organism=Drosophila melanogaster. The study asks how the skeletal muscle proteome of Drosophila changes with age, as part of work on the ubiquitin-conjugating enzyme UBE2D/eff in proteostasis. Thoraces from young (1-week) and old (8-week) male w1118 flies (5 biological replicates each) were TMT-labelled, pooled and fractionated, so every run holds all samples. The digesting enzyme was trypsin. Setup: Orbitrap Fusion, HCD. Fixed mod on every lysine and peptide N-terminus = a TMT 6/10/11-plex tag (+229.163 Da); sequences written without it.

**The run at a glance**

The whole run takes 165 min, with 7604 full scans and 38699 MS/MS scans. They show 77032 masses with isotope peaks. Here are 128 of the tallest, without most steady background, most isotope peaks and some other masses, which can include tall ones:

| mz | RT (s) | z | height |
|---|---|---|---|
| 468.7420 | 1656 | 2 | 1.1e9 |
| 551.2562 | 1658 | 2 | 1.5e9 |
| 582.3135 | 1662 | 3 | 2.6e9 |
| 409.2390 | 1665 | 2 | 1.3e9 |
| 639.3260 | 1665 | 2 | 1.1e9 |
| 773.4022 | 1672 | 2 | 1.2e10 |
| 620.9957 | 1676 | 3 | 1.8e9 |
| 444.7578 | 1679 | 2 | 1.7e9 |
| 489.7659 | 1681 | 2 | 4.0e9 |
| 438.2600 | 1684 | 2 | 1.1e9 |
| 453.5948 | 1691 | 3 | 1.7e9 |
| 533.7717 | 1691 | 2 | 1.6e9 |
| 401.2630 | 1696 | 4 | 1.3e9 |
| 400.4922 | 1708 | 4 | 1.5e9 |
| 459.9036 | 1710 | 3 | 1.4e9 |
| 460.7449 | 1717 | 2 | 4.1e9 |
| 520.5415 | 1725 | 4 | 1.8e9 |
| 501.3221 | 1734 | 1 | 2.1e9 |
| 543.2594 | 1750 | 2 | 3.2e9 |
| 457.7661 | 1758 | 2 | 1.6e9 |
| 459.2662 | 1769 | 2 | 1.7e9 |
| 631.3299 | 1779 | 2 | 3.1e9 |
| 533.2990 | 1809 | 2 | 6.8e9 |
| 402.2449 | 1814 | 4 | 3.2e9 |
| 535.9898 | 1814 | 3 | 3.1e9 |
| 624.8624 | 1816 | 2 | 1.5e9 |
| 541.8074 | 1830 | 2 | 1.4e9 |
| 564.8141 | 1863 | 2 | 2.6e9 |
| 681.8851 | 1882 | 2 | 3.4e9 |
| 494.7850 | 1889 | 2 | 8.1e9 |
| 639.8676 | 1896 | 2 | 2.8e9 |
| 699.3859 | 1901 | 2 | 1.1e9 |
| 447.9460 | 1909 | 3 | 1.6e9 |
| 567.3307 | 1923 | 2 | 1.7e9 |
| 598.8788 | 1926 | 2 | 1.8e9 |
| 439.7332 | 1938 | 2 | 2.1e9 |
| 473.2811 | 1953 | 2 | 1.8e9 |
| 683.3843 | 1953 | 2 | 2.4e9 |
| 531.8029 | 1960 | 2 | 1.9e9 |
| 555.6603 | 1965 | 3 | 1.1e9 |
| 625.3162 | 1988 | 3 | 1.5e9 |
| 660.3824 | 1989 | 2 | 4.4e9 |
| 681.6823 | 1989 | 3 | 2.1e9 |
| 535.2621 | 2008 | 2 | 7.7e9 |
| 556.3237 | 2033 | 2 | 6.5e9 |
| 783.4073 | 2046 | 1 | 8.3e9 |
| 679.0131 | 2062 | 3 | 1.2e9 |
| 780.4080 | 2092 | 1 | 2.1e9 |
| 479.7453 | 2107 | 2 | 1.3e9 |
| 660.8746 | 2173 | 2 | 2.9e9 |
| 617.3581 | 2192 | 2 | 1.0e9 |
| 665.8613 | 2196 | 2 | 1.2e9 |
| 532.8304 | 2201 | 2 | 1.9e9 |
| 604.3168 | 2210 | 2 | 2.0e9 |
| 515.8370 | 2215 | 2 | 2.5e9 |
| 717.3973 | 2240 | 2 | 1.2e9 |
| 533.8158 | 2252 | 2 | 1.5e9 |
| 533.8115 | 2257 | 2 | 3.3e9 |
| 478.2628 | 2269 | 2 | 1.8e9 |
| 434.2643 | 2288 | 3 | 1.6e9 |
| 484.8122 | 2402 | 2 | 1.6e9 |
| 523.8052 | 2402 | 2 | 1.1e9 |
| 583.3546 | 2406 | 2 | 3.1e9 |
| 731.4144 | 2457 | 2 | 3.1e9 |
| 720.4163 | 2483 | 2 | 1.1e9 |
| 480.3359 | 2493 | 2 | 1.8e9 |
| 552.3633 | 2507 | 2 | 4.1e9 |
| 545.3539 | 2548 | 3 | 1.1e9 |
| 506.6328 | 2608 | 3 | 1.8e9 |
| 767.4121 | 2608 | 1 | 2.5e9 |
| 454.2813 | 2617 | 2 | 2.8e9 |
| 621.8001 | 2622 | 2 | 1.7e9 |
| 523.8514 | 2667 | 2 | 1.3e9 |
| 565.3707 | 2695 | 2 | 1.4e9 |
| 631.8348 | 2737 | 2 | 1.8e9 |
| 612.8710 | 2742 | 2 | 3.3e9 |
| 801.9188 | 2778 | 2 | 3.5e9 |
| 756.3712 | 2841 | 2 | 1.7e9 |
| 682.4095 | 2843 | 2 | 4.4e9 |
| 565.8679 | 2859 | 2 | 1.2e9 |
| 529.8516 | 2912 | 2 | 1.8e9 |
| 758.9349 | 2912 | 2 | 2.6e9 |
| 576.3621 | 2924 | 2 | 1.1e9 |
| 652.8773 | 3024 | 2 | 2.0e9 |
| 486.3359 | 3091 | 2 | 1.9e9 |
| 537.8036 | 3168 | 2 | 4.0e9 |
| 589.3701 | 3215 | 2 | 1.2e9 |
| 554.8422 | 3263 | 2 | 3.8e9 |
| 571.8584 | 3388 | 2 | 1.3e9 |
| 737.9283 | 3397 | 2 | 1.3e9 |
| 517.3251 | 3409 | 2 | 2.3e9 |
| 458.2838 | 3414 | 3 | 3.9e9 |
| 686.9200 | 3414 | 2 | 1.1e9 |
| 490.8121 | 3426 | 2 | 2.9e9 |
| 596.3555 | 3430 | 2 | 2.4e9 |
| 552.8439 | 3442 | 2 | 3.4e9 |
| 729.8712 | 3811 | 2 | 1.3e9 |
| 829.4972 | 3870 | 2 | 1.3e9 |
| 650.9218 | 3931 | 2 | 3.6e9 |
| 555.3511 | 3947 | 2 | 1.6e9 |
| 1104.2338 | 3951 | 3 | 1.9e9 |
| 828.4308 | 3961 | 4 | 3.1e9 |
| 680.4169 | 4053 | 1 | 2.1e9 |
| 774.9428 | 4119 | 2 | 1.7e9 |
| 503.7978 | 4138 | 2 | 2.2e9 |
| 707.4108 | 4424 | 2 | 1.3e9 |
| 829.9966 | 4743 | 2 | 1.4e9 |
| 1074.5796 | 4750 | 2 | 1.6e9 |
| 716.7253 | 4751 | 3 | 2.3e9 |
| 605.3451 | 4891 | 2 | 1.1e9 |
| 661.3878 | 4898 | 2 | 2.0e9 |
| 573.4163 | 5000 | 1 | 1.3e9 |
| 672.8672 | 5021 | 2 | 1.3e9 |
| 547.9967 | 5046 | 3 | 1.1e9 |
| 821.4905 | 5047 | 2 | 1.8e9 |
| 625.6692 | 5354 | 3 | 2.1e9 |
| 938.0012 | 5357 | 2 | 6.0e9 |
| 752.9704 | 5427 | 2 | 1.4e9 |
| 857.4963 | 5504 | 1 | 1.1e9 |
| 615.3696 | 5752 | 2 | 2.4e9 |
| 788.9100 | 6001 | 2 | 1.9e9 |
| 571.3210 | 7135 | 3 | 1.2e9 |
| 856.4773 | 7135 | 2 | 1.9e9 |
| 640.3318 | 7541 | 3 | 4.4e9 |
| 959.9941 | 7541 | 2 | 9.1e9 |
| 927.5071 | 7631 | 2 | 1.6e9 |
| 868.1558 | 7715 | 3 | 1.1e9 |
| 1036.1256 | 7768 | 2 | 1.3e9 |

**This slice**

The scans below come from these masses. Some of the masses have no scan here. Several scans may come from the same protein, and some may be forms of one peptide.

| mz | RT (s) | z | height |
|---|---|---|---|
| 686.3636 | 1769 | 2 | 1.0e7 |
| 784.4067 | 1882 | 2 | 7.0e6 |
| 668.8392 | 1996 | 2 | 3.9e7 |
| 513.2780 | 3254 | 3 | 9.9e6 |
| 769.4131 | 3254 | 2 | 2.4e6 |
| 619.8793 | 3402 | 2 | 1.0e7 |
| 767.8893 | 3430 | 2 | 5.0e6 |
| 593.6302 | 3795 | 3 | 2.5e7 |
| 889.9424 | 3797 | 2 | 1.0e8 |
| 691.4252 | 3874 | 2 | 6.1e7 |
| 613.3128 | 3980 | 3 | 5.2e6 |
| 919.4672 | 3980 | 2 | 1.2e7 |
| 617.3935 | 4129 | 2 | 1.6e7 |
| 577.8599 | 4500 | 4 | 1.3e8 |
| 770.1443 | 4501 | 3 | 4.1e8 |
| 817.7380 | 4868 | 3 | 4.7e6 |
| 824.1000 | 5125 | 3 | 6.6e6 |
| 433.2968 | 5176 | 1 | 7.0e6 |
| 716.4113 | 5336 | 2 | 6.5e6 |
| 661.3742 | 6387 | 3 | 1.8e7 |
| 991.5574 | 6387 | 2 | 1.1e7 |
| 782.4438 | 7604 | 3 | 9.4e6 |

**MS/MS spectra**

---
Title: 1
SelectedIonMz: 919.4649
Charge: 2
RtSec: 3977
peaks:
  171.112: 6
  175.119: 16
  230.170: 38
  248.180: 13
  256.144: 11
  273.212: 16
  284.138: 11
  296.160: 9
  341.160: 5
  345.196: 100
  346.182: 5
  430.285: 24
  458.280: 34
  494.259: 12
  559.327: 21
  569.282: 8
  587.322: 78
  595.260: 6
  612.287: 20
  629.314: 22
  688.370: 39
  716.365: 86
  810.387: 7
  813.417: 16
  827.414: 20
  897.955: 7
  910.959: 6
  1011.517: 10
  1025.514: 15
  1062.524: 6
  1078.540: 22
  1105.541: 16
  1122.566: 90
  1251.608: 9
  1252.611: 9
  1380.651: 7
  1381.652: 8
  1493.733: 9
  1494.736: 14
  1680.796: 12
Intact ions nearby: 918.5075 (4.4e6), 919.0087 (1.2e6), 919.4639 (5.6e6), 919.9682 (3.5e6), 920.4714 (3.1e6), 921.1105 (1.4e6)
Peaks accounted for: 175.119 is y1 | 230.170 is tag ion | 256.144 is int(PW-CO) | 284.138 is int(PW) | 296.160 is int(PPT) | 341.160 is int(PWG) | 345.196 is b1 | 346.182 is y3 | 430.285 is a2 | 458.280 is b2 | 494.259 is int(PPTPT) | 559.327 is a3 | 587.322 is b3 | 612.287 is y5-NH3 | 629.314 is y5 | 688.370 is a4 | 716.365 is b4 | 810.387 is y7-NH3 | 813.417 is b5 | 827.414 is y7 | 910.959 is precursor-NH3^2+ | 1011.517 is b7 | 1025.514 is y9 | 1105.541 is y10-NH3 | 1122.566 is y10 | 1251.608 is y11 | 1252.611 is y11 isotope | 1380.651 is y12 | 1381.652 is y12 isotope | 1493.733 is y13 | 1494.736 is y13 isotope
Rank 1: DIEEPPTPTPWGNR
Estimated confidence: 0.99
Other possibilities: n/a

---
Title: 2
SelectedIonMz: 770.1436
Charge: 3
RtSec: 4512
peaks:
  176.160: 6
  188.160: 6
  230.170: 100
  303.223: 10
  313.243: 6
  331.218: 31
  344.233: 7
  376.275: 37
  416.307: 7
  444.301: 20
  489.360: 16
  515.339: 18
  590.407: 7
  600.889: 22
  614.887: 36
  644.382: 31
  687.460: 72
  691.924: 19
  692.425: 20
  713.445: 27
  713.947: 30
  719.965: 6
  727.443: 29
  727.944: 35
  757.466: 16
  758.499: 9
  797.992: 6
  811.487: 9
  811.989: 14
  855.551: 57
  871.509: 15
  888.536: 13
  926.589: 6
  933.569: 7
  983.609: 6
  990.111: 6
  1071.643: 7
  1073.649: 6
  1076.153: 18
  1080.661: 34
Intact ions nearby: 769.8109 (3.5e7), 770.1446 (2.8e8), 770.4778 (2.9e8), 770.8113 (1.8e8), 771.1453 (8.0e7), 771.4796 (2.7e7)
Peaks accounted for: 230.170 is tag ion | 303.223 is a1 | 331.218 is b1 | 344.233 is y4^2+ | 376.275 is y1 | 416.307 is a2 | 444.301 is b2 | 489.360 is y2 | 515.339 is b3 | 590.407 is y3 | 614.887 is b7^2+ | 644.382 is b4 | 687.460 is y4 | 691.924 is b9^2+ | 692.425 is b9^2+ isotope | 727.443 is b10^2+ | 727.944 is b10^2+ isotope | 757.466 is b5 | 758.499 is y5 | 811.487 is b12^2+ | 811.989 is b12^2+ isotope | 855.551 is y6 | 871.509 is b6 | 888.536 is y13-H2O^2+ | 926.589 is y7 | 983.609 is y8 | 1080.661 is y9
Rank 1: TIAELNKPGAPAPTLK
Estimated confidence: 0.99
Other possibilities: n/a

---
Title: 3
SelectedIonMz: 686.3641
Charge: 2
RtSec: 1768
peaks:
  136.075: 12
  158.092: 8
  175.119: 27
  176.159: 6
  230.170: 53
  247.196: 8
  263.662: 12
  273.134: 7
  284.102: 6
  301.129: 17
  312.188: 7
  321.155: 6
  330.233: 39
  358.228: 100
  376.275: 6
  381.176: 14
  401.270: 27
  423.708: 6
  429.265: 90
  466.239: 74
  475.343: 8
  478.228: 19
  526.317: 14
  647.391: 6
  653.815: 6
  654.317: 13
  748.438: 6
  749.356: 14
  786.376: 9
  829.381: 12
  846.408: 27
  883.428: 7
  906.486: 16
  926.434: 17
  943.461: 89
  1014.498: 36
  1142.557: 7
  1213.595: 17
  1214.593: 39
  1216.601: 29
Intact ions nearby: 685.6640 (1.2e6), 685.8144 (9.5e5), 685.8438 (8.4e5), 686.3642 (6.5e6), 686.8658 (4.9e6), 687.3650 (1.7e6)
Peaks accounted for: 136.075 is imm Y | 158.092 is y1-NH3 | 175.119 is y1 | 230.170 is tag ion | 321.155 is y2-NH3 | 330.233 is a1 | 358.228 is b1 | 381.176 is int(PPAD) | 401.270 is a2 | 423.708 is y7^2+ | 429.265 is b2 | 466.239 is y3 | 478.228 is int(PPPAD) | 526.317 is b3 | 749.356 is y6 | 829.381 is y7-NH3 | 846.408 is y7 | 906.486 is b7 | 926.434 is y8-NH3 | 943.461 is y8 | 1014.498 is y9
Rank 1: QAPPPADQYR
Estimated confidence: 0.99
Other possibilities: n/a

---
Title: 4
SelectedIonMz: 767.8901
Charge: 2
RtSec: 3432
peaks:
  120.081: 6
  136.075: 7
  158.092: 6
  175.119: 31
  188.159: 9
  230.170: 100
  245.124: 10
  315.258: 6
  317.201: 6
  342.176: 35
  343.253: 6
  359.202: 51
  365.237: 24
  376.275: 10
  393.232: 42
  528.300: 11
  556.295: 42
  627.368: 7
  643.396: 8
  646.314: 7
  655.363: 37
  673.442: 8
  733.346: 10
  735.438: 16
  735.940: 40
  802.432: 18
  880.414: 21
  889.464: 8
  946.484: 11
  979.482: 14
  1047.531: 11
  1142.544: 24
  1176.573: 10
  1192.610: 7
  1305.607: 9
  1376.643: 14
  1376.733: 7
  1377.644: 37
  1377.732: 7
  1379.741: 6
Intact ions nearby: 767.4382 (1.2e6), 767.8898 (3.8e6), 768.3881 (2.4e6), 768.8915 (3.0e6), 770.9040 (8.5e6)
Peaks accounted for: 120.081 is imm F | 136.075 is imm Y | 158.092 is y1-NH3 | 175.119 is y1 | 230.170 is tag ion | 245.124 is y2-NH3 | 342.176 is y3-NH3 | 359.202 is y3 | 365.237 is a1 | 393.232 is b1 | 528.300 is a2 | 556.295 is b2 | 627.368 is a3 | 646.314 is y6 | 655.363 is b3 | 733.346 is y7 | 802.432 is b4 | 880.414 is y8 | 889.464 is b5 | 946.484 is b6 | 979.482 is y9 | 1047.531 is b7 | 1142.544 is y10 | 1176.573 is b8
Rank 1: YYVFSGTEPSR
Estimated confidence: 0.99
Other possibilities: n/a

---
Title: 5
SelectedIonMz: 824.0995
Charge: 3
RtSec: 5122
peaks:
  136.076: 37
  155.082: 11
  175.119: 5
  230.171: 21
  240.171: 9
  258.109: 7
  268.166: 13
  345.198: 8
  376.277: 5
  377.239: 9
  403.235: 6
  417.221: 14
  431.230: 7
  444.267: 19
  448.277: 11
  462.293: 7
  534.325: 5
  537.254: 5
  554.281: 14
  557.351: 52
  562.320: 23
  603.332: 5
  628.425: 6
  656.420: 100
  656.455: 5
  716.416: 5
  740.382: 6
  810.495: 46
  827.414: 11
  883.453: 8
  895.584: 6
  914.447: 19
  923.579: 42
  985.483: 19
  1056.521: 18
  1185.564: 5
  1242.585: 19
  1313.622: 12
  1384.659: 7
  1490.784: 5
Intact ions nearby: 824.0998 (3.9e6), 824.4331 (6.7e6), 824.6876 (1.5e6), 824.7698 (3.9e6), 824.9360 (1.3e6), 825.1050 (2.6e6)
Peaks accounted for: 136.076 is imm Y | 155.082 is int(PG) | 175.119 is y1 | 230.171 is tag ion | 258.109 is int(AGE) | 268.166 is int(PGL) | 345.198 is b1 | 417.221 is y4 | 431.230 is int(PGLY) | 444.267 is b2 | 537.254 is y5-NH3 | 554.281 is y5 | 557.351 is b3 | 628.425 is a4 | 656.420 is b4 | 740.382 is y7 | 810.495 is b6 | 827.414 is y8 | 895.584 is a7 | 914.447 is y9 | 923.579 is b7 | 985.483 is y10 | 1056.521 is y11 | 1185.564 is y12 | 1242.585 is y13 | 1313.622 is y14 | 1384.659 is y15
Rank 1: DVIVPGLYAAGEAASSSVHGANR
Estimated confidence: 0.99
Other possibilities: n/a

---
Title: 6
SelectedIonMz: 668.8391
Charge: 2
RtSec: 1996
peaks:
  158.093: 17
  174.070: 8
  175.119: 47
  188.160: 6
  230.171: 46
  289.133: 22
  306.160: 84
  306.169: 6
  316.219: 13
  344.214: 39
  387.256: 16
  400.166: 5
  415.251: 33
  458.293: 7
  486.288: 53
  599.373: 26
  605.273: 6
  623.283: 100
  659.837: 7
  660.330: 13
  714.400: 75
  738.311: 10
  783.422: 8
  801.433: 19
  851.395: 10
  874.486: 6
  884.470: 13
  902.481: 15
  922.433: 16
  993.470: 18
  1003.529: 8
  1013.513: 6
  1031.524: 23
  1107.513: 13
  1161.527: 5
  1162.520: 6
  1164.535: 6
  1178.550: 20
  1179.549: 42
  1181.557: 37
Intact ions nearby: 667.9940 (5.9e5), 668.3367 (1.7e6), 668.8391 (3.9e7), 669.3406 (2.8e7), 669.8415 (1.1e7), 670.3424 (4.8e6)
Peaks accounted for: 158.093 is y1-NH3 | 175.119 is y1 | 230.171 is tag ion | 289.133 is y2-NH3 | 306.160 is y2 | 316.219 is a1 | 344.214 is b1 | 387.256 is a2 | 415.251 is b2 | 458.293 is a3 | 486.288 is b3 | 599.373 is b4 | 605.273 is y5-H2O | 623.283 is y5 | 659.837 is precursor-H2O^2+ | 660.330 is precursor-NH3^2+ | 714.400 is b5 | 738.311 is y6 | 783.422 is b6-H2O | 801.433 is b6 | 851.395 is y7 | 874.486 is a7 | 884.470 is b7-H2O | 902.481 is b7 | 922.433 is y8 | 993.470 is y9 | 1003.529 is a8 | 1013.513 is b8-H2O | 1031.524 is b8
Rank 1: NAALDSTEMR
Estimated confidence: 0.99
Other possibilities: n/a

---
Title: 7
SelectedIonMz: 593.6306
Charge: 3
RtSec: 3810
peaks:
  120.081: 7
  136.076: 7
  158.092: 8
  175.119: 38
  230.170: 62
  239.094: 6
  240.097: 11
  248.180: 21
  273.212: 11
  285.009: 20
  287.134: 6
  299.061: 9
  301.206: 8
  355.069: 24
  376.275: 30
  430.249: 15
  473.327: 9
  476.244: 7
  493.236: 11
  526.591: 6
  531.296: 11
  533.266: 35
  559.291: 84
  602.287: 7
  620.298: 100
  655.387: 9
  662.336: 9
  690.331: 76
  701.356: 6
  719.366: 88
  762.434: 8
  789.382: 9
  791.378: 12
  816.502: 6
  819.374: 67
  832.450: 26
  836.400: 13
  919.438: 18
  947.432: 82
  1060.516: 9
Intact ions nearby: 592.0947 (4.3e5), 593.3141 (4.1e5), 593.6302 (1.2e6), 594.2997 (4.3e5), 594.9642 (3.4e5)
Peaks accounted for: 158.092 is y1-NH3 | 175.119 is y1 | 230.170 is tag ion | 273.212 is a1 | 287.134 is y2-NH3 | 301.206 is b1 | 430.249 is b2 | 476.244 is y4 | 531.296 is a3 | 533.266 is y5 | 559.291 is b3 | 602.287 is y6-H2O | 620.298 is y6 | 662.336 is a4 | 690.331 is b4 | 701.356 is y7-H2O | 719.366 is y7 | 791.378 is a5 | 819.374 is b5 | 832.450 is y8 | 919.438 is a6 | 947.432 is b6 | 1060.516 is b7
Rank 1: AEEMEQIVSGTAER
Estimated confidence: 0.99
Other possibilities: n/a

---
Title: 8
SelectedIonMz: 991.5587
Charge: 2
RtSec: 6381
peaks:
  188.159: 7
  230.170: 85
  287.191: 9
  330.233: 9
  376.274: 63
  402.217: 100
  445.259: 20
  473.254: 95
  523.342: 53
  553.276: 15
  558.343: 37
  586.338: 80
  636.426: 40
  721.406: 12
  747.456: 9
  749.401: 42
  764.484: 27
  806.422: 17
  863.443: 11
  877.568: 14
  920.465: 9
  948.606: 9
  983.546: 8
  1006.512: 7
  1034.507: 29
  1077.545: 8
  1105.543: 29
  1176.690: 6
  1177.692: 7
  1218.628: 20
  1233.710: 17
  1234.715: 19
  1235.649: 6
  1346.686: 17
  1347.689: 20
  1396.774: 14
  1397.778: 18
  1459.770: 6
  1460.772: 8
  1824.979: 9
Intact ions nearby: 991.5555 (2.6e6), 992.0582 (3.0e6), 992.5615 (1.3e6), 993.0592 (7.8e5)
Peaks accounted for: 230.170 is tag ion | 287.191 is b1 | 376.274 is y1 | 402.217 is b2 | 445.259 is a3 | 473.254 is b3 | 523.342 is y2 | 558.343 is a4 | 586.338 is b4 | 636.426 is y3 | 721.406 is a5 | 747.456 is y4-NH3 | 749.401 is b5 | 764.484 is y4 | 806.422 is b6 | 863.443 is b7 | 877.568 is y5 | 920.465 is b8 | 948.606 is y6 | 1006.512 is a9 | 1034.507 is b9 | 1077.545 is a10 | 1105.543 is b10 | 1176.690 is y9 | 1177.692 is y9 isotope | 1218.628 is b11 | 1233.710 is y10 | 1234.715 is y10 isotope | 1346.686 is b12 | 1347.689 is b12 isotope | 1396.774 is y11 | 1397.778 is y11 isotope | 1459.770 is b13 | 1460.772 is b13 isotope
Rank 1: GDAIYGGGNALQLFK
Estimated confidence: 0.99
Other possibilities: n/a

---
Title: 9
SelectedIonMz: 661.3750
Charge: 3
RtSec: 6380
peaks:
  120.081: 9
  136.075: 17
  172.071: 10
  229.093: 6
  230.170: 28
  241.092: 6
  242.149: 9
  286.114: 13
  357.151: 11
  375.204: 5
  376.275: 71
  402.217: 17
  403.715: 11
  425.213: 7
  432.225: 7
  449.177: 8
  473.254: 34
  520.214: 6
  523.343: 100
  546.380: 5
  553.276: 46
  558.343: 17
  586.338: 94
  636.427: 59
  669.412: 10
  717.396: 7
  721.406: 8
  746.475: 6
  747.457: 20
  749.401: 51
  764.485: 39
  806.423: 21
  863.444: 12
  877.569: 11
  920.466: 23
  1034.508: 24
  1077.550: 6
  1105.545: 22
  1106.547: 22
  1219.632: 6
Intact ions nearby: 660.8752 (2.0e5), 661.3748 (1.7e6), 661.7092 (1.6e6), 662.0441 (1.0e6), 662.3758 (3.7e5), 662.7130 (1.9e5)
Same neutral mass as scan 8, at another charge and at about the same time. Recurring here: scan 8's b8, b9, b10, y1, y2, y3, y4 and y5.
Peaks accounted for: 120.081 is imm F | 136.075 is imm Y | 172.071 is int(GN) | 229.093 is int(GGN) | 230.170 is tag ion | 242.149 is int(LQ) | 286.114 is int(GGGN) | 376.275 is y1 | 402.217 is b2 | 473.254 is b3 | 523.343 is y2 | 558.343 is a4 | 586.338 is b4 | 636.427 is y3 | 721.406 is a5 | 746.475 is y4-H2O | 747.457 is y4-NH3 | 749.401 is b5 | 764.485 is y4 | 806.423 is b6 | 863.444 is b7 | 877.569 is y5 | 920.466 is b8 | 1034.508 is b9 | 1077.550 is a10 | 1105.545 is b10 | 1106.547 is b10 isotope
Rank 1: GDAIYGGGNALQLFK
Estimated confidence: 0.99
Other possibilities: n/a

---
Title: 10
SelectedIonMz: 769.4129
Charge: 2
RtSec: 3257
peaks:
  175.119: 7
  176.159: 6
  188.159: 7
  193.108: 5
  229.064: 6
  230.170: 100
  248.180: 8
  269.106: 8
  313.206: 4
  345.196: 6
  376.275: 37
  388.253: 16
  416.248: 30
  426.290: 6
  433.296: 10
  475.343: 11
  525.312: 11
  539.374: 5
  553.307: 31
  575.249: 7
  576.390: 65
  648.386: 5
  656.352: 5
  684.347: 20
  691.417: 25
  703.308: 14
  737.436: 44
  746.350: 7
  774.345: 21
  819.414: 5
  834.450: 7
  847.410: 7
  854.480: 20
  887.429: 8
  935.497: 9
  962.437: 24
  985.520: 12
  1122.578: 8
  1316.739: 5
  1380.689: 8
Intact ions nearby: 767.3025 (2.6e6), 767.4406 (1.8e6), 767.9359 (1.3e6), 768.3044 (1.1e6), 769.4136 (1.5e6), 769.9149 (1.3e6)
Peaks accounted for: 230.170 is tag ion | 269.106 is int(HM) | 376.275 is y1 | 388.253 is a1 | 416.248 is b1 | 475.343 is y2 | 525.312 is a2 | 553.307 is b2 | 576.390 is y3 | 656.352 is a3 | 684.347 is b3 | 691.417 is y4 | 819.414 is a4 | 847.410 is b4 | 854.480 is y5 | 962.437 is b5 | 985.520 is y6 | 1122.578 is y7
Rank 1: WHMYDTVK
Estimated confidence: 0.99
Other possibilities: n/a

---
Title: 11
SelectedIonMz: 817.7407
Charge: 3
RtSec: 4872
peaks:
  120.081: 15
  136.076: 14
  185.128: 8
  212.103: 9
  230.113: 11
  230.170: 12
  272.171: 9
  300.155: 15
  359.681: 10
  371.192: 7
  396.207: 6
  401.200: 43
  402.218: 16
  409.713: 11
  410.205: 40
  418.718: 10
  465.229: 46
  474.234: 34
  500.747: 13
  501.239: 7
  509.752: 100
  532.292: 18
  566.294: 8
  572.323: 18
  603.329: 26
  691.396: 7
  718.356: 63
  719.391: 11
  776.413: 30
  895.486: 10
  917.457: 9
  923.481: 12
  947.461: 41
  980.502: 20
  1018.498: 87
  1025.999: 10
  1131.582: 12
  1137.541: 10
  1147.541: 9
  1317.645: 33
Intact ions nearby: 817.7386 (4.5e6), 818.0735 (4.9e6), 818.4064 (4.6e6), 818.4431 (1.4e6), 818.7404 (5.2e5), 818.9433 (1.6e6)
Peaks accounted for: 120.081 is imm F | 136.076 is imm Y | 212.103 is int(GPG) | 230.170 is tag ion | 272.171 is y2 | 402.218 is b2 | 572.323 is b4 | 691.396 is a5 | 719.391 is b5 | 776.413 is b6 | 895.486 is a7 | 917.457 is y8-NH3 | 923.481 is b7 | 980.502 is b8 | 1137.541 is y10-NH3
Rank 1: GDLGFGFGPGYGYGYGQTRPR
Estimated confidence: 0.90
Other possibilities: n/a

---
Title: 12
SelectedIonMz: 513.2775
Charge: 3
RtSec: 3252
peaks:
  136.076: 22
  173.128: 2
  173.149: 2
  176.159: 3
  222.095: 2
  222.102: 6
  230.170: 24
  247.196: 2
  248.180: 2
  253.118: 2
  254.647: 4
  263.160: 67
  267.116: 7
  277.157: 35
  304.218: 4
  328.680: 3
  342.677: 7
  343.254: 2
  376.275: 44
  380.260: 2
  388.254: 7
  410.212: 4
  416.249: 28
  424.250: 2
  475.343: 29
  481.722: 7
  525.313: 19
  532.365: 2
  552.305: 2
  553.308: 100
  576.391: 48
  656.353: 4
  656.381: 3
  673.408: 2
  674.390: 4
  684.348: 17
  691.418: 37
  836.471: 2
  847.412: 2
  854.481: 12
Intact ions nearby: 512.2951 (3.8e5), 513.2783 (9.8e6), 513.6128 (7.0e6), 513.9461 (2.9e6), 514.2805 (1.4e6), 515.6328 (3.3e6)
Same neutral mass as scan 10, at another charge and at about the same time. The peaks in common include that scan's b2, b3, b4, y1, y2, y3, y4 and y5.
Peaks accounted for: 136.076 is imm Y | 230.170 is tag ion | 277.157 is b2^2+ | 342.677 is b3^2+ | 376.275 is y1 | 388.254 is a1 | 416.249 is b1 | 475.343 is y2 | 481.722 is b5^2+ | 525.313 is a2 | 553.308 is b2 | 576.391 is y3 | 656.353 is a3 | 673.408 is y4-H2O | 674.390 is y4-NH3 | 684.348 is b3 | 691.418 is y4 | 836.471 is y5-H2O | 847.412 is b4 | 854.481 is y5
Rank 1: WHMYDTVK
Estimated confidence: 0.99
Other possibilities: n/a

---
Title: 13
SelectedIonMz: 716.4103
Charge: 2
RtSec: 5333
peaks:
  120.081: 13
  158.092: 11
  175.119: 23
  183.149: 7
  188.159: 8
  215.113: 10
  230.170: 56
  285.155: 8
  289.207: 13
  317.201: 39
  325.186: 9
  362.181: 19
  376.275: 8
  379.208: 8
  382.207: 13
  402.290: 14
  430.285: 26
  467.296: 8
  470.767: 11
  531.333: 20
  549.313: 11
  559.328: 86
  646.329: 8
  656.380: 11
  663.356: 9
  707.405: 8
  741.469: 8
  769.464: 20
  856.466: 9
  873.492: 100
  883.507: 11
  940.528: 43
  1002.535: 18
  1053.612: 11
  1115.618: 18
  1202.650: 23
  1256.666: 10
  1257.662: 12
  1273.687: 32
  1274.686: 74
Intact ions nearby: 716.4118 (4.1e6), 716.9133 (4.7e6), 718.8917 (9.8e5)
Peaks accounted for: 120.081 is imm F | 158.092 is y1-NH3 | 175.119 is y1 | 215.113 is y2-NH3 | 230.170 is tag ion | 285.155 is int(ING) | 289.207 is a1 | 317.201 is b1 | 325.186 is int(PIN) | 362.181 is y3-NH3 | 379.208 is y3 | 382.207 is int(PING) | 402.290 is a2 | 430.285 is b2 | 531.333 is a3 | 549.313 is y5 | 559.328 is b3 | 646.329 is y6-NH3 | 656.380 is b4 | 663.356 is y6 | 707.405 is precursor-H2O^2+ | 741.469 is a5 | 769.464 is b5 | 856.466 is y8-NH3 | 873.492 is y8 | 883.507 is b6 | 940.528 is b7 | 1002.535 is y9 | 1053.612 is b8 | 1115.618 is y10
Rank 1: SLEPINGIFGR
Estimated confidence: 0.99
Other possibilities: n/a

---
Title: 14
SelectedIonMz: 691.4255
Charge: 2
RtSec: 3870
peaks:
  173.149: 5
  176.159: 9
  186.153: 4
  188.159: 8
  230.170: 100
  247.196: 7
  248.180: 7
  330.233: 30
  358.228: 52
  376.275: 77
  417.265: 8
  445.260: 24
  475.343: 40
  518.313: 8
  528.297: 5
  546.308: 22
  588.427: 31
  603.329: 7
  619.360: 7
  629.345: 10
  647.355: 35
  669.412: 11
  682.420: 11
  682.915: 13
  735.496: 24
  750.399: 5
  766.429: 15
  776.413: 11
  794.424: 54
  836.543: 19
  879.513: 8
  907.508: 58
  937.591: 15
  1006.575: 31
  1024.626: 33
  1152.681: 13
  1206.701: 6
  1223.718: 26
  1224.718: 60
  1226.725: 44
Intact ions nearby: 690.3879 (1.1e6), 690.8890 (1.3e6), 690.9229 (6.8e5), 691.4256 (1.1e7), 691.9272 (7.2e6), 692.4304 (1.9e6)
Peaks accounted for: 230.170 is tag ion | 330.233 is a1 | 358.228 is b1 | 376.275 is y1 | 417.265 is a2 | 445.260 is b2 | 475.343 is y2 | 518.313 is a3 | 528.297 is b3-H2O | 546.308 is b3 | 588.427 is y3 | 619.360 is a4 | 629.345 is b4-H2O | 647.355 is b4 | 682.420 is precursor-H2O^2+ | 682.915 is precursor-NH3^2+ | 735.496 is y4 | 766.429 is a5 | 776.413 is b5-H2O | 794.424 is b5 | 836.543 is y5 | 879.513 is a6 | 907.508 is b6 | 937.591 is y6 | 1006.575 is b7 | 1024.626 is y7
Rank 1: QSTTFLVK
Estimated confidence: 0.99
Other possibilities: n/a

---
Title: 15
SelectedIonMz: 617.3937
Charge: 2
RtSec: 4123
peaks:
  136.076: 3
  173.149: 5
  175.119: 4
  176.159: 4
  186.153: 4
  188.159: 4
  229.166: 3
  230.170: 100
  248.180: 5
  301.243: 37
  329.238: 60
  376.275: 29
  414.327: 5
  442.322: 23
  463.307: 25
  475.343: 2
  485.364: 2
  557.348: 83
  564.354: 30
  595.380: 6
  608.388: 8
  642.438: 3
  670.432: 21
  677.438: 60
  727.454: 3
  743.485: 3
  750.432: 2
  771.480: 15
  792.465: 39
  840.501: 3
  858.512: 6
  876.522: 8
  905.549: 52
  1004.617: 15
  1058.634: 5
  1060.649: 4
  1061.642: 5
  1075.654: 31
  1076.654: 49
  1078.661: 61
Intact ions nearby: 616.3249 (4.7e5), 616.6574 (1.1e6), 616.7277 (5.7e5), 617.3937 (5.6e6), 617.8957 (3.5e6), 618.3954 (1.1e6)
Peaks accounted for: 230.170 is tag ion | 301.243 is a1 | 329.238 is b1 | 376.275 is y1 | 414.327 is a2 | 442.322 is b2 | 463.307 is y2 | 557.348 is b3 | 564.354 is y3 | 608.388 is precursor-H2O^2+ | 642.438 is a4 | 670.432 is b4 | 677.438 is y4 | 743.485 is a5 | 771.480 is b5 | 792.465 is y5 | 840.501 is b6-H2O | 858.512 is b6 | 905.549 is y6
Rank 1: VIDLTSK
Estimated confidence: 0.95
Other possibilities: n/a

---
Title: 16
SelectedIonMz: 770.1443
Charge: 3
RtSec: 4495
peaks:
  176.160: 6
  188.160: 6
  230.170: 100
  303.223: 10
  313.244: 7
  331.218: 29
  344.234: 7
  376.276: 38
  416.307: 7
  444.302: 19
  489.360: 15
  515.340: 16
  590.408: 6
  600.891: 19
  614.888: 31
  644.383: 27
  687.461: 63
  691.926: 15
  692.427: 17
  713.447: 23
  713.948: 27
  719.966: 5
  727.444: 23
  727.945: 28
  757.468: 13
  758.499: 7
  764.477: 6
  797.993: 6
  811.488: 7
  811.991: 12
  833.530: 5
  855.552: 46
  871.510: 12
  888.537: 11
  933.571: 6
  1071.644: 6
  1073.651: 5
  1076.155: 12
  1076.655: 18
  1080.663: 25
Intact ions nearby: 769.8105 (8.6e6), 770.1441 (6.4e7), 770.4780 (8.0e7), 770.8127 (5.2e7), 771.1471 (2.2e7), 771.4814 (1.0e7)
Same precursor as scan 2 and at about the same time. Shared peaks include that scan's y1, y2, y3, y4, y4^2+, y5, y6 and y9.
Peaks accounted for: 230.170 is tag ion | 303.223 is a1 | 331.218 is b1 | 344.234 is y4^2+ | 376.276 is y1 | 416.307 is a2 | 444.302 is b2 | 489.360 is y2 | 515.340 is b3 | 590.408 is y3 | 614.888 is b7^2+ | 644.383 is b4 | 687.461 is y4 | 691.926 is b9^2+ | 692.427 is b9^2+ isotope | 727.444 is b10^2+ | 727.945 is b10^2+ isotope | 757.468 is b5 | 758.499 is y5 | 764.477 is precursor-NH3^3+ | 811.488 is b12^2+ | 811.991 is b12^2+ isotope | 855.552 is y6 | 871.510 is b6 | 888.537 is y13-H2O^2+ | 1080.663 is y9
Rank 1: TIAELNKPGAPAPTLK
Estimated confidence: 0.99
Other possibilities: n/a

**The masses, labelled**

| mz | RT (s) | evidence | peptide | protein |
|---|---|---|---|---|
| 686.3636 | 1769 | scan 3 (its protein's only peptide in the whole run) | QAPPPADQYR | Vmat (rests on one peptide) |
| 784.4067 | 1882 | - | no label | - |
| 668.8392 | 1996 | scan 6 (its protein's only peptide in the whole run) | NAALDSTEMR | Kap-alpha1 (rests on one peptide) |
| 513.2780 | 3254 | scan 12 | WHMYDTVK | SdhA |
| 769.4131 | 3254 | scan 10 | WHMYDTVK | SdhA |
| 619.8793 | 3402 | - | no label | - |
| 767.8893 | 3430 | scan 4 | YYVFSGTEPSR | futsch |
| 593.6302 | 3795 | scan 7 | AEEMEQIVSGTAER | futsch |
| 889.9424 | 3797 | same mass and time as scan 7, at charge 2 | AEEMEQIVSGTAER | futsch |
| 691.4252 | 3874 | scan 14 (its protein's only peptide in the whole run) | QSTTFLVK | IP11925p (Q9VBT8) (rests on one peptide) |
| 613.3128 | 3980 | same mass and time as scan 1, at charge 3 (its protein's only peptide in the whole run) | DIEEPPTPTPWGNR | Arpc1 (rests on one peptide) |
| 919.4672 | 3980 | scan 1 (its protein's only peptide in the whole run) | DIEEPPTPTPWGNR | Arpc1 (rests on one peptide) |
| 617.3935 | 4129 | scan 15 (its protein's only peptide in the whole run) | VIDLTSK | Mdr65 (rests on one peptide) |
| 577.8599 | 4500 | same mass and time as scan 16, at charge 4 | TIAELNKPGAPAPTLK | SdhA |
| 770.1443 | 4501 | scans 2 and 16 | TIAELNKPGAPAPTLK | SdhA |
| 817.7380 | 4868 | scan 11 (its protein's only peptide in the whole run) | GDLGFGFGPGYGYGYGQTRPR | IP13321p (Q9W4C1) (rests on one peptide) |
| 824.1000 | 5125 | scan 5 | DVIVPGLYAAGEAASSSVHGANR | SdhA |
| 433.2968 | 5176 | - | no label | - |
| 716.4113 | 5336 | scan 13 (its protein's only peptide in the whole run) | SLEPINGIFGR | LD34147p (Q7K3E2) (rests on one peptide) |
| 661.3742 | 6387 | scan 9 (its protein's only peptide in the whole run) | GDAIYGGGNALQLFK | Proteasome assembly chaperone 2 (Q9VEC2) (rests on one peptide) |
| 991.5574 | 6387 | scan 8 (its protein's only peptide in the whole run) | GDAIYGGGNALQLFK | Proteasome assembly chaperone 2 (Q9VEC2) (rests on one peptide) |
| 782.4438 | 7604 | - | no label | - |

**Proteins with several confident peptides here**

- Scans 2, 5, 10, 12 and 16: 3 peptides of Succinate dehydrogenase [ubiquinone] flavoprotein subunit, mitochondrial (SdhA, Q94523). These scans cover residues 118-125, 427-449 and 468-483 of its 661 residues.
- Scans 4 and 7: 2 peptides of Microtubule-associated protein futsch (futsch, Q9W596). These scans cover residues 5241-5254 and 5411-5421 of its 5495 residues.